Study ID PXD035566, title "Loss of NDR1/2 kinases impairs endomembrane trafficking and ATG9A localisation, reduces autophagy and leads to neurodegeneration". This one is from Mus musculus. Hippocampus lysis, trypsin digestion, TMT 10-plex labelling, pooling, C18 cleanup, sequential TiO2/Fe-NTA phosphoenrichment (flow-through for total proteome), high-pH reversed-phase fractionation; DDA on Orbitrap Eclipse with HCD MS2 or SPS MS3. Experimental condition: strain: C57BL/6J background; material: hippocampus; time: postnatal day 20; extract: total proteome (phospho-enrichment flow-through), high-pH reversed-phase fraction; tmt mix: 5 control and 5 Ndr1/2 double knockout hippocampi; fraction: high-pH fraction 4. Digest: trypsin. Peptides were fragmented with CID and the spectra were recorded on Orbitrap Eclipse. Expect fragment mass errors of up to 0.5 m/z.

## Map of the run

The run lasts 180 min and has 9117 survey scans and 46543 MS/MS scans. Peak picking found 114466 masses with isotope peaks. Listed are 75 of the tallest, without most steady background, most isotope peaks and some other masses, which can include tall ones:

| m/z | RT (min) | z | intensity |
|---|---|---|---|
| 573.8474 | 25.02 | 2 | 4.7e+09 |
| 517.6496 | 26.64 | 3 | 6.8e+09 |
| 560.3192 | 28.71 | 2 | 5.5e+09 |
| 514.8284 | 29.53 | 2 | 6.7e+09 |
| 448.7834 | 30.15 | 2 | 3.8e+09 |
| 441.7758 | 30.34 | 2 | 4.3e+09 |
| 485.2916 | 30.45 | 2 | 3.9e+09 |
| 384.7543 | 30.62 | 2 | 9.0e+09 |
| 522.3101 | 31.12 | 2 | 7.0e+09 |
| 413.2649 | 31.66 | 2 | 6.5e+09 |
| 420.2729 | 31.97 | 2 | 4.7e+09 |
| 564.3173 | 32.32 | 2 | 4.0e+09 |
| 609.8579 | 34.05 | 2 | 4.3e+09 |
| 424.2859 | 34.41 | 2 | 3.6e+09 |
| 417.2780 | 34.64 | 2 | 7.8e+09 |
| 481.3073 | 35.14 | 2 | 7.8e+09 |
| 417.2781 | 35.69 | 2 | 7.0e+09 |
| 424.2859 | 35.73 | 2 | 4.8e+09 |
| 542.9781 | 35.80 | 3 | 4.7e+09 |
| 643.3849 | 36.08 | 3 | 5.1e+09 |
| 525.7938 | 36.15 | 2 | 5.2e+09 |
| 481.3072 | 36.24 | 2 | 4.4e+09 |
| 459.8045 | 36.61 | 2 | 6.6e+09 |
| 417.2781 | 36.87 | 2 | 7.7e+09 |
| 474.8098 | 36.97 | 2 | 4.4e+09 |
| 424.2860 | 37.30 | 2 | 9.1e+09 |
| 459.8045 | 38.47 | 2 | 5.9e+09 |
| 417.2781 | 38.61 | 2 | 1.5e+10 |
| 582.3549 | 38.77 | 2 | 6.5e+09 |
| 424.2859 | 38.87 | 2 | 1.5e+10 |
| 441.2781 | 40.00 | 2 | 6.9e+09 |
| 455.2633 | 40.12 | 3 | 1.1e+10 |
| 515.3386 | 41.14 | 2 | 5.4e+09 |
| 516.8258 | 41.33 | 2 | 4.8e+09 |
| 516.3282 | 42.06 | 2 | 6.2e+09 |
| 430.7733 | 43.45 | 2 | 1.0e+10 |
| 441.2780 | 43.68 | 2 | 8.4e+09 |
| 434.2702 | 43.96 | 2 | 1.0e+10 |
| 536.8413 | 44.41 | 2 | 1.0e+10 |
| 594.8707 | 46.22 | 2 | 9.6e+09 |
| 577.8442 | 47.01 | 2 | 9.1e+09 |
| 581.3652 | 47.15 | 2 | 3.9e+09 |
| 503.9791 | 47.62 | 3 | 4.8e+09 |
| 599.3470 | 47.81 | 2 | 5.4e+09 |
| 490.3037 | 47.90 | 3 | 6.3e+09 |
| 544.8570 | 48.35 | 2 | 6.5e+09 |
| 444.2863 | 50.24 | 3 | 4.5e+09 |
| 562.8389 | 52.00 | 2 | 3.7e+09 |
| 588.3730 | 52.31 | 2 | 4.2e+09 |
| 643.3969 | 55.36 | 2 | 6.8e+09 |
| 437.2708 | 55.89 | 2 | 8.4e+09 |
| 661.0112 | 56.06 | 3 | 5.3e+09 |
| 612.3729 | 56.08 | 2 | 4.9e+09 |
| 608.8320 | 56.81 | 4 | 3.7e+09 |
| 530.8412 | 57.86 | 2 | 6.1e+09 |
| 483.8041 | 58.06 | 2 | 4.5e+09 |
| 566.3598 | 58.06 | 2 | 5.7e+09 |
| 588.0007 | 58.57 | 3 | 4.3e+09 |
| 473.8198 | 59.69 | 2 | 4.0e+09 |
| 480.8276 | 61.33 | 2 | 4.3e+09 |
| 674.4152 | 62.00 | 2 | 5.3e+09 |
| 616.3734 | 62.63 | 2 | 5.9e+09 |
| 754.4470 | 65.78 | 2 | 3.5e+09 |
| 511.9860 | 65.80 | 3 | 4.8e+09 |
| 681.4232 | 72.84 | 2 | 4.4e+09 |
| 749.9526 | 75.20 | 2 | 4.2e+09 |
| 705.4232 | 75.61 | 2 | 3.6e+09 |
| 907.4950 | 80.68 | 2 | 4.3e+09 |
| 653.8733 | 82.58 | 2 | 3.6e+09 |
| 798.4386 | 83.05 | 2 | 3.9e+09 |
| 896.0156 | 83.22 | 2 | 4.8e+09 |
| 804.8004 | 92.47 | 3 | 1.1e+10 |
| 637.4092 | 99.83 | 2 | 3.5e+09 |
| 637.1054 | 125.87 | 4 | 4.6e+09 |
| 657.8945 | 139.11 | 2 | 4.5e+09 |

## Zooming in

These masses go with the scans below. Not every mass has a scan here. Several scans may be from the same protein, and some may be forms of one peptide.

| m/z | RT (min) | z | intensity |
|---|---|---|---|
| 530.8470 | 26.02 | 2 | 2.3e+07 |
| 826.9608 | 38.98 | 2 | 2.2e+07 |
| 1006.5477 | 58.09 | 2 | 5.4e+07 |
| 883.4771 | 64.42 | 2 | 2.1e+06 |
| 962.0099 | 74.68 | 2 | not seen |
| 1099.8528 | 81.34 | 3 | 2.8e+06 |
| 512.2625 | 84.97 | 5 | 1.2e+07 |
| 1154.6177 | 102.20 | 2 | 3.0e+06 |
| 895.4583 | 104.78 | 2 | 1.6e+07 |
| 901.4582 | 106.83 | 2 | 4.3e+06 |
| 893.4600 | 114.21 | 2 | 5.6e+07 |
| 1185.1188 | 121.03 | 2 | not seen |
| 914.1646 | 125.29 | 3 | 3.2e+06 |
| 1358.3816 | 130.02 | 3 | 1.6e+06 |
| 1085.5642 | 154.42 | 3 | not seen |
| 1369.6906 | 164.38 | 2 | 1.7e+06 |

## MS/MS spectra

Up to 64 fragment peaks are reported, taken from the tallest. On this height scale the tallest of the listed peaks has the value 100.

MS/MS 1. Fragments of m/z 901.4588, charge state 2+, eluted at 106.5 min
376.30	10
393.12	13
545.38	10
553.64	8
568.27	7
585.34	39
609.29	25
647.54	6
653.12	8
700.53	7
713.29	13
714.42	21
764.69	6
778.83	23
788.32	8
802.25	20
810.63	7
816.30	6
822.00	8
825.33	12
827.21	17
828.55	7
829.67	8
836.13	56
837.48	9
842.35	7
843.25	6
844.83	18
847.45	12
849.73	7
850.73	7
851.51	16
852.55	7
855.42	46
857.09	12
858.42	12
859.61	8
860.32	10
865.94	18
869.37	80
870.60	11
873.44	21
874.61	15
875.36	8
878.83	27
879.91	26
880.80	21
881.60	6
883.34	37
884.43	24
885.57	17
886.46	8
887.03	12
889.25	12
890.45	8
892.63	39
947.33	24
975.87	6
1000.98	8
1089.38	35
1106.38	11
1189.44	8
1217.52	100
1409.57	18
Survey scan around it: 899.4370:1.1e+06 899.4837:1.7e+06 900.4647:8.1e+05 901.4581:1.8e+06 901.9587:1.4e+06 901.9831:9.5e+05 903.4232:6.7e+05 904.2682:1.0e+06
Hits:
1. [TMT6plex]-YPYW[Oxidation]PHQPIENL: 70%
Peak labels: 585.34 y5, 713.29 y6, 947.33 y8, 1409.57 y11, 393.12 b1, 653.12 b3, 855.42 b4, 1089.38 b6, 545.38 b6^2, 1217.52 b7, 609.29 b7^2, 714.42 b9^2, 778.83 b10^2, 836.13 b11^2, 568.27 y5-17, 837.48 b4-18, 1189.44 a7, 892.63 parent-18^2

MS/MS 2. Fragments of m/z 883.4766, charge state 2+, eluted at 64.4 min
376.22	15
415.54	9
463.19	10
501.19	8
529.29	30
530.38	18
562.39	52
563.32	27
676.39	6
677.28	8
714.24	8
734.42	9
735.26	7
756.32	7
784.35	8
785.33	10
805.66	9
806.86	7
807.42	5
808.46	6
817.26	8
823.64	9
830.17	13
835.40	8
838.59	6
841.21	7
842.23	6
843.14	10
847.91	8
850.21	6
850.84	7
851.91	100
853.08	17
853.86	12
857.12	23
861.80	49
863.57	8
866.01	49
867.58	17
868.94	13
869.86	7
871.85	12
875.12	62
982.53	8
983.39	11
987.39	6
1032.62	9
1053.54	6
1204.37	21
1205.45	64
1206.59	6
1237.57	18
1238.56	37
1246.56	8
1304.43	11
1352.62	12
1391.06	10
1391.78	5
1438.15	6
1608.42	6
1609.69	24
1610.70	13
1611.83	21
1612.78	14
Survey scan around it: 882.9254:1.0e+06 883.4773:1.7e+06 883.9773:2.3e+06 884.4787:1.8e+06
Hits:
1. [TMT6plex]-GQNPSATFGDVSK[TMT6plex]: 99%
Peak labels: 376.22 y1, 463.19 y2, 562.39 y3, 677.28 y4, 734.42 y5, 982.53 y7, 1053.54 y8, 1237.57 y10, 676.39 y11^2, 529.29 b3, 784.35 b6, 1032.62 b8, 501.19 a3, 756.32 a6

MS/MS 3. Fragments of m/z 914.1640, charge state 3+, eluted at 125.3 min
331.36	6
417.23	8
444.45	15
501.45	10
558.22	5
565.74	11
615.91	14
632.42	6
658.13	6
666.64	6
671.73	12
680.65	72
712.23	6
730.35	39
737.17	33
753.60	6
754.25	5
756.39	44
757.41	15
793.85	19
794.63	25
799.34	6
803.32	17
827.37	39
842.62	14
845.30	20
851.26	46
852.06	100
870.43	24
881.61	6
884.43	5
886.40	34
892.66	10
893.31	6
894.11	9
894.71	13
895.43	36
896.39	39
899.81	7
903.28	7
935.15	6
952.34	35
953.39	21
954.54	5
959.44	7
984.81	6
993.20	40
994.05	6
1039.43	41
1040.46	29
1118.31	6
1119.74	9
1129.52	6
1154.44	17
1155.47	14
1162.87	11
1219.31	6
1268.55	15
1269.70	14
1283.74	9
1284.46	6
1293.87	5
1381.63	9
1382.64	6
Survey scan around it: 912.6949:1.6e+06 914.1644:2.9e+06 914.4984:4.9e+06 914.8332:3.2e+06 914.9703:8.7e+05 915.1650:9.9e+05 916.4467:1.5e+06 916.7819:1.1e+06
Hits:
1. [TMT6plex]-NRQFIAGLTELNDSPVPLELER: 99%
Peak labels: 417.23 y3, 756.39 y6, 952.34 y8, 1039.43 y9, 1154.44 y10, 1268.55 y11, 1381.63 y12, 959.44 b6, 1129.52 b8, 565.74 b8^2, 615.91 b9^2, 680.65 b10^2, 737.17 b11^2, 793.85 b12^2, 851.26 b13^2, 895.43 b14^2, 993.20 b16^2, 1162.87 b19^2, 1219.31 b20^2, 1283.74 b21^2, 870.43 b5-18, 757.41 y6 13C, 953.39 y8 13C, 1040.46 y9 13C, 1155.47 y10 13C, 1269.70 y11 13C, 1382.64 y12 13C

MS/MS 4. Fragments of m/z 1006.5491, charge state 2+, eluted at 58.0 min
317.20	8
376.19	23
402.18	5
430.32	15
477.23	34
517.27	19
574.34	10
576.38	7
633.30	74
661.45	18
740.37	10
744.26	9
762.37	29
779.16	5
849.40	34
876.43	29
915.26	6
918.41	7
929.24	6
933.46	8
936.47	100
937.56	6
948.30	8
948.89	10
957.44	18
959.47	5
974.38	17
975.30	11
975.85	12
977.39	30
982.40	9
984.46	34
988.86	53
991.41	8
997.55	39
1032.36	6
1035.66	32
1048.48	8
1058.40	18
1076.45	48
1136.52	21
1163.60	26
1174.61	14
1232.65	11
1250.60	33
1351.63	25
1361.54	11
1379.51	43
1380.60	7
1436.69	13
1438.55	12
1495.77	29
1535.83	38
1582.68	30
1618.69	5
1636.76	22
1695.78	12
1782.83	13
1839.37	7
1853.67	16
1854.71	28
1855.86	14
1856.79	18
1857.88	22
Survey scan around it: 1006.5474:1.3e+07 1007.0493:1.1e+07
Hits:
1. [TMT6plex]-SLSGSTNTVSSEGVTK[TMT6plex]: 99%
Peak labels: 376.19 y1, 477.23 y2, 576.38 y3, 633.30 y4, 849.40 y6, 936.47 y7, 1035.66 y8, 1136.52 y9, 1250.60 y10, 1351.63 y11, 1438.55 y12, 1495.77 y13, 1582.68 y14, 1695.78 y15, 317.20 b1, 430.32 b2, 517.27 b3, 574.34 b4, 661.45 b5, 876.43 b7, 977.39 b8, 1076.45 b9, 1163.60 b10, 1379.51 b12, 1436.69 b13, 1535.83 b14, 1636.76 b15, 918.41 y7-18, 744.26 b6-18, 959.47 b8-18, 1058.40 b9-18, 1361.54 b12-18, 1618.69 b15-18, 402.18 a2, 1048.48 a9, 762.37 b6 or y5, 1232.65 b11-18 or y10-18, 997.55 parent-18^2, 937.56 y7 13C, 1380.60 b12 13C

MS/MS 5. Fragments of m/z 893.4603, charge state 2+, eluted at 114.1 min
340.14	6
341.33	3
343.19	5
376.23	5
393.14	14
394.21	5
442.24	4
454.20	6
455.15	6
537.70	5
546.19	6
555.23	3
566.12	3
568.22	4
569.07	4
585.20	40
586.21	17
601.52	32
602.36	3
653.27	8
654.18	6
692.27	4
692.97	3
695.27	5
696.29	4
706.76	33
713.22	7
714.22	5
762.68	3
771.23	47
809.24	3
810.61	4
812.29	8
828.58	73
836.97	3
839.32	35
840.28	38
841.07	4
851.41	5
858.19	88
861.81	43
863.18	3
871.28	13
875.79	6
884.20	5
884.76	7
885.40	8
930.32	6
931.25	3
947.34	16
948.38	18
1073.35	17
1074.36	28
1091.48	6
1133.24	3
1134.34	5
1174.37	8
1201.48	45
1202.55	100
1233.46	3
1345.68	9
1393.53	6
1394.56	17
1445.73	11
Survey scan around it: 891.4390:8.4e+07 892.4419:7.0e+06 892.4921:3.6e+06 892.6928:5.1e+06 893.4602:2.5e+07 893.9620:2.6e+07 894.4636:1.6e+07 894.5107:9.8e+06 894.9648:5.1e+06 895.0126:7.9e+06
Hits:
1. [TMT6plex]-YPYWPHQPIENL: 99%
Peak labels: 585.20 y5, 713.22 y6, 947.34 y8, 393.14 b1, 653.27 b3, 839.32 b4, 1073.35 b6, 1201.48 b7, 601.52 b7^2, 706.76 b9^2, 568.22 y5-17, 695.27 y6-18, 930.32 y8-17, 1394.56 b9-17, 394.21 b1 13C, 586.21 y5 13C, 931.25 y8-17 13C

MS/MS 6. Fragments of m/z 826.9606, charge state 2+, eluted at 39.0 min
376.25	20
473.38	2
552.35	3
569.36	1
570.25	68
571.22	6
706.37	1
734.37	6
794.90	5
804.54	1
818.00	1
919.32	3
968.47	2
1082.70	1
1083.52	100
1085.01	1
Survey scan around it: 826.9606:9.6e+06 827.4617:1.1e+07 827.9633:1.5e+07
Hits:
1. [TMT6plex]-VGQGYPHDPPK[TMT6plex]: 99%
Peak labels: 376.25 y1, 473.38 y2, 919.32 y6, 734.37 b5, 968.47 b7, 1083.52 b8, 552.35 y3-18, 570.25 y3 or y8^2

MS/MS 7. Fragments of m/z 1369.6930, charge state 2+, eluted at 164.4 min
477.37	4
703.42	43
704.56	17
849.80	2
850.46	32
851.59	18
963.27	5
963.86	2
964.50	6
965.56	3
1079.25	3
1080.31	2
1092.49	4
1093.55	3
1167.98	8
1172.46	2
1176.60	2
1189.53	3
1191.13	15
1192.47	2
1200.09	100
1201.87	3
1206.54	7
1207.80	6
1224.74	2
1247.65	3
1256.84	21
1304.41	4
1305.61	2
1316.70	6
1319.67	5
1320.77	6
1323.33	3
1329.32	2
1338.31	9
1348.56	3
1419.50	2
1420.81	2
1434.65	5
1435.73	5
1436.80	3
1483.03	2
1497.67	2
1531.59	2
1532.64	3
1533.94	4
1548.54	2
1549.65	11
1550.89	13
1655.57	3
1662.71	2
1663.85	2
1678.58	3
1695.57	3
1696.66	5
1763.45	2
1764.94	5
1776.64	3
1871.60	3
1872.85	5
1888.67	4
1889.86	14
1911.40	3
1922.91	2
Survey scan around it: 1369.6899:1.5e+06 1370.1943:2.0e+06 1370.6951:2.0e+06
Hits:
1. NIIPFDQM[Oxidation]TIDDLNEIFPETK[TMT6plex]: 95%
Peak labels: 477.37 y2, 703.42 y4, 850.46 y5, 1092.49 y7, 1206.54 y8, 1319.67 y9, 1434.65 y10, 1549.65 y11, 1662.71 y12, 1304.41 b11, 1419.50 b12, 1888.67 b16, 1531.59 y11-18, 1172.46 b10-17, 704.56 y4 13C, 851.59 y5 13C, 1093.55 y7 13C, 1435.73 y10 13C, 1663.85 y12 13C

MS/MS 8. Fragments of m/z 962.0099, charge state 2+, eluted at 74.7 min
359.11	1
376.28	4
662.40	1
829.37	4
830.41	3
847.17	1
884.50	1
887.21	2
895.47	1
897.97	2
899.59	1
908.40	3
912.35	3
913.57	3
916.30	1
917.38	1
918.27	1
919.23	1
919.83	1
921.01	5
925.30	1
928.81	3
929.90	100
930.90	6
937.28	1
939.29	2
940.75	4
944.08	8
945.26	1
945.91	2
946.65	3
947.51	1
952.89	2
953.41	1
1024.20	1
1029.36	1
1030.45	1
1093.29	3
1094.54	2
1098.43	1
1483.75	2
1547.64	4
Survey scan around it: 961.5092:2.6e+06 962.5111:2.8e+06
Hits:
1. [TMT6plex]-ELC[Carbamidomethyl]QSVM[Oxidation]PAGIDK[TMT6plex] as its M+1 isotope: 30%
Peak labels: 376.28 y1, 946.65 b6, 1093.29 b7, 947.51 b6 13C

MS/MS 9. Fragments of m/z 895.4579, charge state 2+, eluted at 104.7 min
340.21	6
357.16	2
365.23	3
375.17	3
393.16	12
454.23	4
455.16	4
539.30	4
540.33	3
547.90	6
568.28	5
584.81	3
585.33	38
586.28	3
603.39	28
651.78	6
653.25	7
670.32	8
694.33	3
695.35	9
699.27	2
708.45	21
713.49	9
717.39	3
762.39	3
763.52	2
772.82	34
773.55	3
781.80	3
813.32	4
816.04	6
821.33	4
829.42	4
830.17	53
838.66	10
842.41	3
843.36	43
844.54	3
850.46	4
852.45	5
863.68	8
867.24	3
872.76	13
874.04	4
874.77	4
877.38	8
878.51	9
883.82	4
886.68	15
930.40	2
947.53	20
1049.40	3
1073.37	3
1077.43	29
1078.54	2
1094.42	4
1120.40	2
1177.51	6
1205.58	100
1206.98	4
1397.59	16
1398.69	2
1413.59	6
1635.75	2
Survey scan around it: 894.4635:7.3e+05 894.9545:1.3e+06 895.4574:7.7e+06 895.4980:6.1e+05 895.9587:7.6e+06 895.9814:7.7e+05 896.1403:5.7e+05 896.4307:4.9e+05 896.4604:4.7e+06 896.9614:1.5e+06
Relative to scan 5, the neutral mass is about 4.00 Da heavier. The peaks in common include that scan's b1, b3, y5, y6 and y8. Shifted by that mass, divided by the ion's charge: that scan's b4 to 843.36, b6 to 1077.43, b7 to 1205.58, b7^2 to 603.39, b9^2 to 708.45.
Hits:
1. [TMT6plex]-YPYW[Trp->Kynurenin]PHQPIENL: 90%
Peak labels: 375.17 y3, 585.33 y5, 713.49 y6, 850.46 y7, 947.53 y8, 1397.59 y11, 393.16 b1, 653.25 b3, 843.36 b4, 1077.43 b6, 1205.58 b7, 603.39 b7^2, 708.45 b9^2, 772.82 b10^2, 830.17 b11^2, 357.16 y3-18, 568.28 y5-17, 695.35 y6-18, 930.40 y8-17, 1120.40 y9-17, 365.23 a1, 1177.51 a7, 886.68 parent-18^2, 586.28 y5 13C, 844.54 b4 13C, 1078.54 b6 13C

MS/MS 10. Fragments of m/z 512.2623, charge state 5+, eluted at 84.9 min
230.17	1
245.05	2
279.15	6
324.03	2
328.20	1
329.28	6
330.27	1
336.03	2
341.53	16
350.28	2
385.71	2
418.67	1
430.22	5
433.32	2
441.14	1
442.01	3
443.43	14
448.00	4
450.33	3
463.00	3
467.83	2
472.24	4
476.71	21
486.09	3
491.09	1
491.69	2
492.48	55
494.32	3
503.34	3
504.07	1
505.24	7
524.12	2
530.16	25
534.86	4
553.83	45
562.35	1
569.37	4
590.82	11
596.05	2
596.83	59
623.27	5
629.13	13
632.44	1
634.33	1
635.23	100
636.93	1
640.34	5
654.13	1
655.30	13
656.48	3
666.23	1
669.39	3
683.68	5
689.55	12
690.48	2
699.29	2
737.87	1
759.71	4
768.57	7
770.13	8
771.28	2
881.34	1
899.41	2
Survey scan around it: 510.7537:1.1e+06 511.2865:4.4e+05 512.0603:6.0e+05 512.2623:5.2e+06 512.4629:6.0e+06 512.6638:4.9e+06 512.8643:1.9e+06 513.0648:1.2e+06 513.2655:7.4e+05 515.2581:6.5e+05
Hits:
1. [TMT6plex]-VYYDEAIHSIDWHHEGK[TMT6plex]: 99%
Peak labels: 569.37 y7^2, 669.39 y9^2, 530.16 y11^3, 553.83 y12^3, 596.83 y13^3, 635.23 y14^3, 689.55 y15^3, 329.28 b1, 655.30 b3, 770.13 b4, 768.57 b11^2, 590.82 y13-18^3, 629.13 y14-18^3, 492.48 y10^3 or b2, 656.48 b3 13C, 771.28 b4 13C

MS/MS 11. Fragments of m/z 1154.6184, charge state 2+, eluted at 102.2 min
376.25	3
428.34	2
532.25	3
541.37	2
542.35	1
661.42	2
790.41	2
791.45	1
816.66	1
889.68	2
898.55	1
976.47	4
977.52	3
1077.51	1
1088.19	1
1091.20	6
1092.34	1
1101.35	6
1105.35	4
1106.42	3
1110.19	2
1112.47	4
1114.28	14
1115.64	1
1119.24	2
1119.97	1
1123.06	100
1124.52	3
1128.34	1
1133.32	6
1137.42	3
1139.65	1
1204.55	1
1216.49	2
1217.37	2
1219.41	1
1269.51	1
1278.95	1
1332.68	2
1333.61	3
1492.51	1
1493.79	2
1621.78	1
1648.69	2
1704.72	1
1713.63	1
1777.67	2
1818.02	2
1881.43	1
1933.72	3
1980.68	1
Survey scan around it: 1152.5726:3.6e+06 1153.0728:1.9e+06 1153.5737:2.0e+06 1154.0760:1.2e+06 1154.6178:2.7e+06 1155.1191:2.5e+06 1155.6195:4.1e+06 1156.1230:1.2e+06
Hits:
1. [TMT6plex]-VVLM[Oxidation]QC[Carbamidomethyl]NIESVEEGVK[TMT6plex]: 90%
Peak labels: 376.25 y1, 532.25 y3, 790.41 y5, 541.37 b3, 542.35 b3 13C, 791.45 y5 13C

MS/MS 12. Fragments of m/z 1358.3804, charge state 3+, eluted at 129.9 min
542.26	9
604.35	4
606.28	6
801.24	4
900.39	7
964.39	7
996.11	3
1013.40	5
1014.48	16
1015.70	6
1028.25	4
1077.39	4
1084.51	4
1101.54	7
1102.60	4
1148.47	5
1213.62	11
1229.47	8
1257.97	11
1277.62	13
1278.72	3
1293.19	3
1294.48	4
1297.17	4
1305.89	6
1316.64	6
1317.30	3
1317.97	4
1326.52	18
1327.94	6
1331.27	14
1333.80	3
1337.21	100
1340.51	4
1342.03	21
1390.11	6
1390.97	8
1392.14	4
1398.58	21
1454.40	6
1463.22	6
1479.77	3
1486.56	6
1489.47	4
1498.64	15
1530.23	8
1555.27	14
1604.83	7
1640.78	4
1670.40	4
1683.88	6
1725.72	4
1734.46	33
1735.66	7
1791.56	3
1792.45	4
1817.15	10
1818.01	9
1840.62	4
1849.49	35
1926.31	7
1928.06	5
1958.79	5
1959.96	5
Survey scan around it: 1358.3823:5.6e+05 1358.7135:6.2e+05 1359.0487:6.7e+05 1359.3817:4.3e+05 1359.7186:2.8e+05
Hits:
1. [TMT6plex]-NM[Oxidation]DTSAVLAEIPAGPGREPVQ[Deamidated]TLYSQSPALELDK[TMT6plex]: 40%
2. [TMT6plex]-NM[Oxidation]DTSAVLAEIPAGPGREPVQTLYSQ[Deamidated]SPALELDK[TMT6plex]: 35%
3. [TMT6plex]-NM[Oxidation]DTSAVLAEIPAGPGREPVQTLYSQSPALELDK[TMT6plex] as its M+1 isotope: 15%
Deamidation and a 13C precursor both add about 1 Da.
Peak labels (top candidate): 604.35 y3, 1014.48 y7, 1101.54 y8, 1316.64 y10, 1479.77 y11, 1257.97 y21^2, 1342.03 y23^2, 1398.58 y24^2, 1463.22 y25^2, 1498.64 y26^2, 1555.27 y27^2, 1604.83 y28^2, 1683.88 y30^2, 1734.46 y31^2, 606.28 b3, 964.39 b7, 1077.39 b8, 1148.47 b9, 1277.62 b10, 1028.25 b18^2, 1530.23 b27^2, 1849.49 b33^2, 900.39 y6-17, 1084.51 y8-17, 1102.60 y8 13C, 1278.72 b10 13C

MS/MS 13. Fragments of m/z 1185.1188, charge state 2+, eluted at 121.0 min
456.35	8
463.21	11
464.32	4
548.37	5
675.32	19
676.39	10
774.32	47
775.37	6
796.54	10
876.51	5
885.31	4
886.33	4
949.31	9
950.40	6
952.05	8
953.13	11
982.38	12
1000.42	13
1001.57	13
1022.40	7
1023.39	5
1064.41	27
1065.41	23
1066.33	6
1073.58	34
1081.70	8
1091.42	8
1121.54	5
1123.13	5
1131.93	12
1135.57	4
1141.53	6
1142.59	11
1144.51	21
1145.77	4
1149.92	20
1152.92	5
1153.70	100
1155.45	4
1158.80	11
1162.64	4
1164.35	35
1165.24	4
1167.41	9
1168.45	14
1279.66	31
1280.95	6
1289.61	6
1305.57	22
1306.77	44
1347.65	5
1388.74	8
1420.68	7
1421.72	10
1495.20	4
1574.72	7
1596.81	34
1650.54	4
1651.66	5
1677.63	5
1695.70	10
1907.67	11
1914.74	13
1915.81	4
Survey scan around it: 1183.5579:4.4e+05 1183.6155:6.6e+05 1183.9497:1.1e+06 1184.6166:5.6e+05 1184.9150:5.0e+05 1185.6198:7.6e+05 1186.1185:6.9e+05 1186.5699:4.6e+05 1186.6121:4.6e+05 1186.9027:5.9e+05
Hits:
1. [TMT6plex]-IM[Oxidation]VGSTDDPSVFSLPDSK[TMT6plex]: 90%
Peak labels: 463.21 y2, 675.32 y4, 1022.40 y7, 1121.54 y8, 1305.57 y10, 1420.68 y11, 949.31 b7, 1064.41 b8, 1347.65 b11, 464.32 y2 13C, 676.39 y4 13C, 950.40 b7 13C, 1023.39 y7 13C

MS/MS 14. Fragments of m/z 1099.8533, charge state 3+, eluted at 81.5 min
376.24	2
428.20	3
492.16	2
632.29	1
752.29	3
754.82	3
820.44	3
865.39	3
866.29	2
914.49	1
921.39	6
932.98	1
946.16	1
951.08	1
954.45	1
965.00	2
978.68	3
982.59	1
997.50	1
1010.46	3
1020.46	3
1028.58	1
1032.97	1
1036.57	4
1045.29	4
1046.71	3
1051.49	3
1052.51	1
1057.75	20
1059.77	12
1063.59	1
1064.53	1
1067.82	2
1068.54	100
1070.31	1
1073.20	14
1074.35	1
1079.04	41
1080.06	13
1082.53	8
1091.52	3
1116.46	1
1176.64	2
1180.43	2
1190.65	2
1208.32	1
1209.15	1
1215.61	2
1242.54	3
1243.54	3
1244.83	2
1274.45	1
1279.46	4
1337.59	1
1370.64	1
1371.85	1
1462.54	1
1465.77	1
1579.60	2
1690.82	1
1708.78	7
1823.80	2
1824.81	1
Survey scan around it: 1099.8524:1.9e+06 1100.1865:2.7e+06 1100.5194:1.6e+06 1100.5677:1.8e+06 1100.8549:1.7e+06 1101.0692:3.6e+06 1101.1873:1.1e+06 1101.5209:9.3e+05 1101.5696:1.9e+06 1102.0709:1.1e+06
Hits:
1. [TMT6plex]-LVM[Oxidation]NYSSSSQEM[Oxidation]GDHQYTIIC[Carbamidomethyl]SEK[TMT6plex]: 90%
Peak labels: 376.24 y1, 752.29 y4, 865.39 y5, 1242.54 y8, 1243.54 y8 13C

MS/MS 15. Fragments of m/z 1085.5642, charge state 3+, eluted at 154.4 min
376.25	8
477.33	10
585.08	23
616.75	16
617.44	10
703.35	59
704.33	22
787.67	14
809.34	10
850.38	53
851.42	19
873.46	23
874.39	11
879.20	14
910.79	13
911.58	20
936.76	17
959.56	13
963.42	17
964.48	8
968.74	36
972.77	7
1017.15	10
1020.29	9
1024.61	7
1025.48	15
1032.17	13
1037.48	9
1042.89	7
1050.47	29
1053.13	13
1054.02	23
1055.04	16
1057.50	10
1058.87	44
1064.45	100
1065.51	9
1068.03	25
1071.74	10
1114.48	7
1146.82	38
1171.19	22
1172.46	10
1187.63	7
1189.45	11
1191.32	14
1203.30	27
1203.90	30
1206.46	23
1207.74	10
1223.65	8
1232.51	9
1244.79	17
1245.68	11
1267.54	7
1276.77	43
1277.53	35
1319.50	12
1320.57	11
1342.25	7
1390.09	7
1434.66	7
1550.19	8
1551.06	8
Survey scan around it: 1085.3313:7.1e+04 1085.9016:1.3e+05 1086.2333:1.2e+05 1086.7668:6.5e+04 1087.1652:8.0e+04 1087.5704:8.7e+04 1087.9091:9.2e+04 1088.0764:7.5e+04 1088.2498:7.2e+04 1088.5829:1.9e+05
Against scan 7, this peptide measures about 516.30 Da heavier. Recurring here: that scan's y2, y4, y5, y8, y9 and y10.
Hits:
1. [TMT6plex]-M[Oxidation]RNIIPFDQMTIDDLNEIFPETK[TMT6plex]: 95%
Peak labels: 376.25 y1, 477.33 y2, 703.35 y4, 850.38 y5, 963.42 y6, 1206.46 y8, 1319.50 y9, 1434.66 y10, 873.46 b5, 1232.51 b8, 616.75 b8^2, 910.79 b13^2, 968.74 b14^2, 1025.48 b15^2, 1146.82 b17^2, 1203.30 b18^2, 1276.77 b19^2, 1390.09 b21^2, 959.56 b14-18^2, 1267.54 b19-18^2, 704.33 y4 13C, 851.42 y5 13C, 874.39 b5 13C, 964.48 y6 13C, 1320.57 y9 13C

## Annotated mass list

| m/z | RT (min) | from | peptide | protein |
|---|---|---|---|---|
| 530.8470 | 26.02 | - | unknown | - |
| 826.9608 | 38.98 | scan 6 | [TMT6plex]-VGQGYPHDPPK[TMT6plex] | Ube2m |
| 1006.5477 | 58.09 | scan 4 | [TMT6plex]-SLSGSTNTVSSEGVTK[TMT6plex] | Stxbp5l (or a close relative) |
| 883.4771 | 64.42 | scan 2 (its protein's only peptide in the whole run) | [TMT6plex]-GQNPSATFGDVSK[TMT6plex] | Tox2 (rests on one peptide) |
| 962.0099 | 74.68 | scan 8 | [TMT6plex]-ELC[Carbamidomethyl]QSVM[Oxidation]PAGIDK[TMT6plex] as its M+1 isotope (only a guess) | Nup205, if the peptide is right |
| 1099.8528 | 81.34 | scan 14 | [TMT6plex]-LVM[Oxidation]NYSSSSQEM[Oxidation]GDHQYTIIC[Carbamidomethyl]SEK[TMT6plex] | Stxbp5l (or a close relative) |
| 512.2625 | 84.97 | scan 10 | [TMT6plex]-VYYDEAIHSIDWHHEGK[TMT6plex] | Stxbp5l (or a close relative) |
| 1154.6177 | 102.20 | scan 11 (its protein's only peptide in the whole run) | [TMT6plex]-VVLM[Oxidation]QC[Carbamidomethyl]NIESVEEGVK[TMT6plex] | Nrbp1 (rests on one peptide) |
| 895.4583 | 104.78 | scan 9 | [TMT6plex]-YPYW[Trp->Kynurenin]PHQPIENL | Atp5pd |
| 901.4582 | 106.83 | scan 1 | [TMT6plex]-YPYW[Oxidation]PHQPIENL (uncertain) | Atp5pd, if the peptide is right |
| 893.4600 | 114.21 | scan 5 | [TMT6plex]-YPYWPHQPIENL | Atp5pd |
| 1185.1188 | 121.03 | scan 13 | [TMT6plex]-IM[Oxidation]VGSTDDPSVFSLPDSK[TMT6plex] | Prkab2 |
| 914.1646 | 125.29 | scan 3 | [TMT6plex]-NRQFIAGLTELNDSPVPLELER | Stxbp5l (or a close relative) |
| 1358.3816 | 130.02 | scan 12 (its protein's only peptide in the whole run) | [TMT6plex]-NM[Oxidation]DTSAVLAEIPAGPGREPVQ[Deamidated]TLYSQSPALELDK[TMT6plex] (uncertain) | Nrbp1 (rests on one peptide) |
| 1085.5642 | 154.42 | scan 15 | [TMT6plex]-M[Oxidation]RNIIPFDQMTIDDLNEIFPETK[TMT6plex] | Atp5pd |
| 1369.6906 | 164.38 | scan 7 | NIIPFDQM[Oxidation]TIDDLNEIFPETK[TMT6plex] | Atp5pd |

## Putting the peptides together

- Scans 3, 4, 10 and 14: 4 peptides of Isoform 3 of Syntaxin-binding protein 5-like (Stxbp5l, Q5DQR4-3). These scans cover residues 246-262, 588-603, 697-718 and 908-931 of its 1161 residues. Each could also come from a close relative.
- Scans 5, 7, 9 and 15: 3 peptides of ATP synthase peripheral stalk subunit d, mitochondrial (Atp5pd, Q9DCX2). These scans cover residues 122-144 and 150-161 of its 161 residues. Scan 1 may belong here too.
- Scans 11 and 12: 2 peptides of Nuclear receptor-binding protein (Nrbp1, Q99J45). These scans cover residues 359-392 and 444-459 of its 535 residues.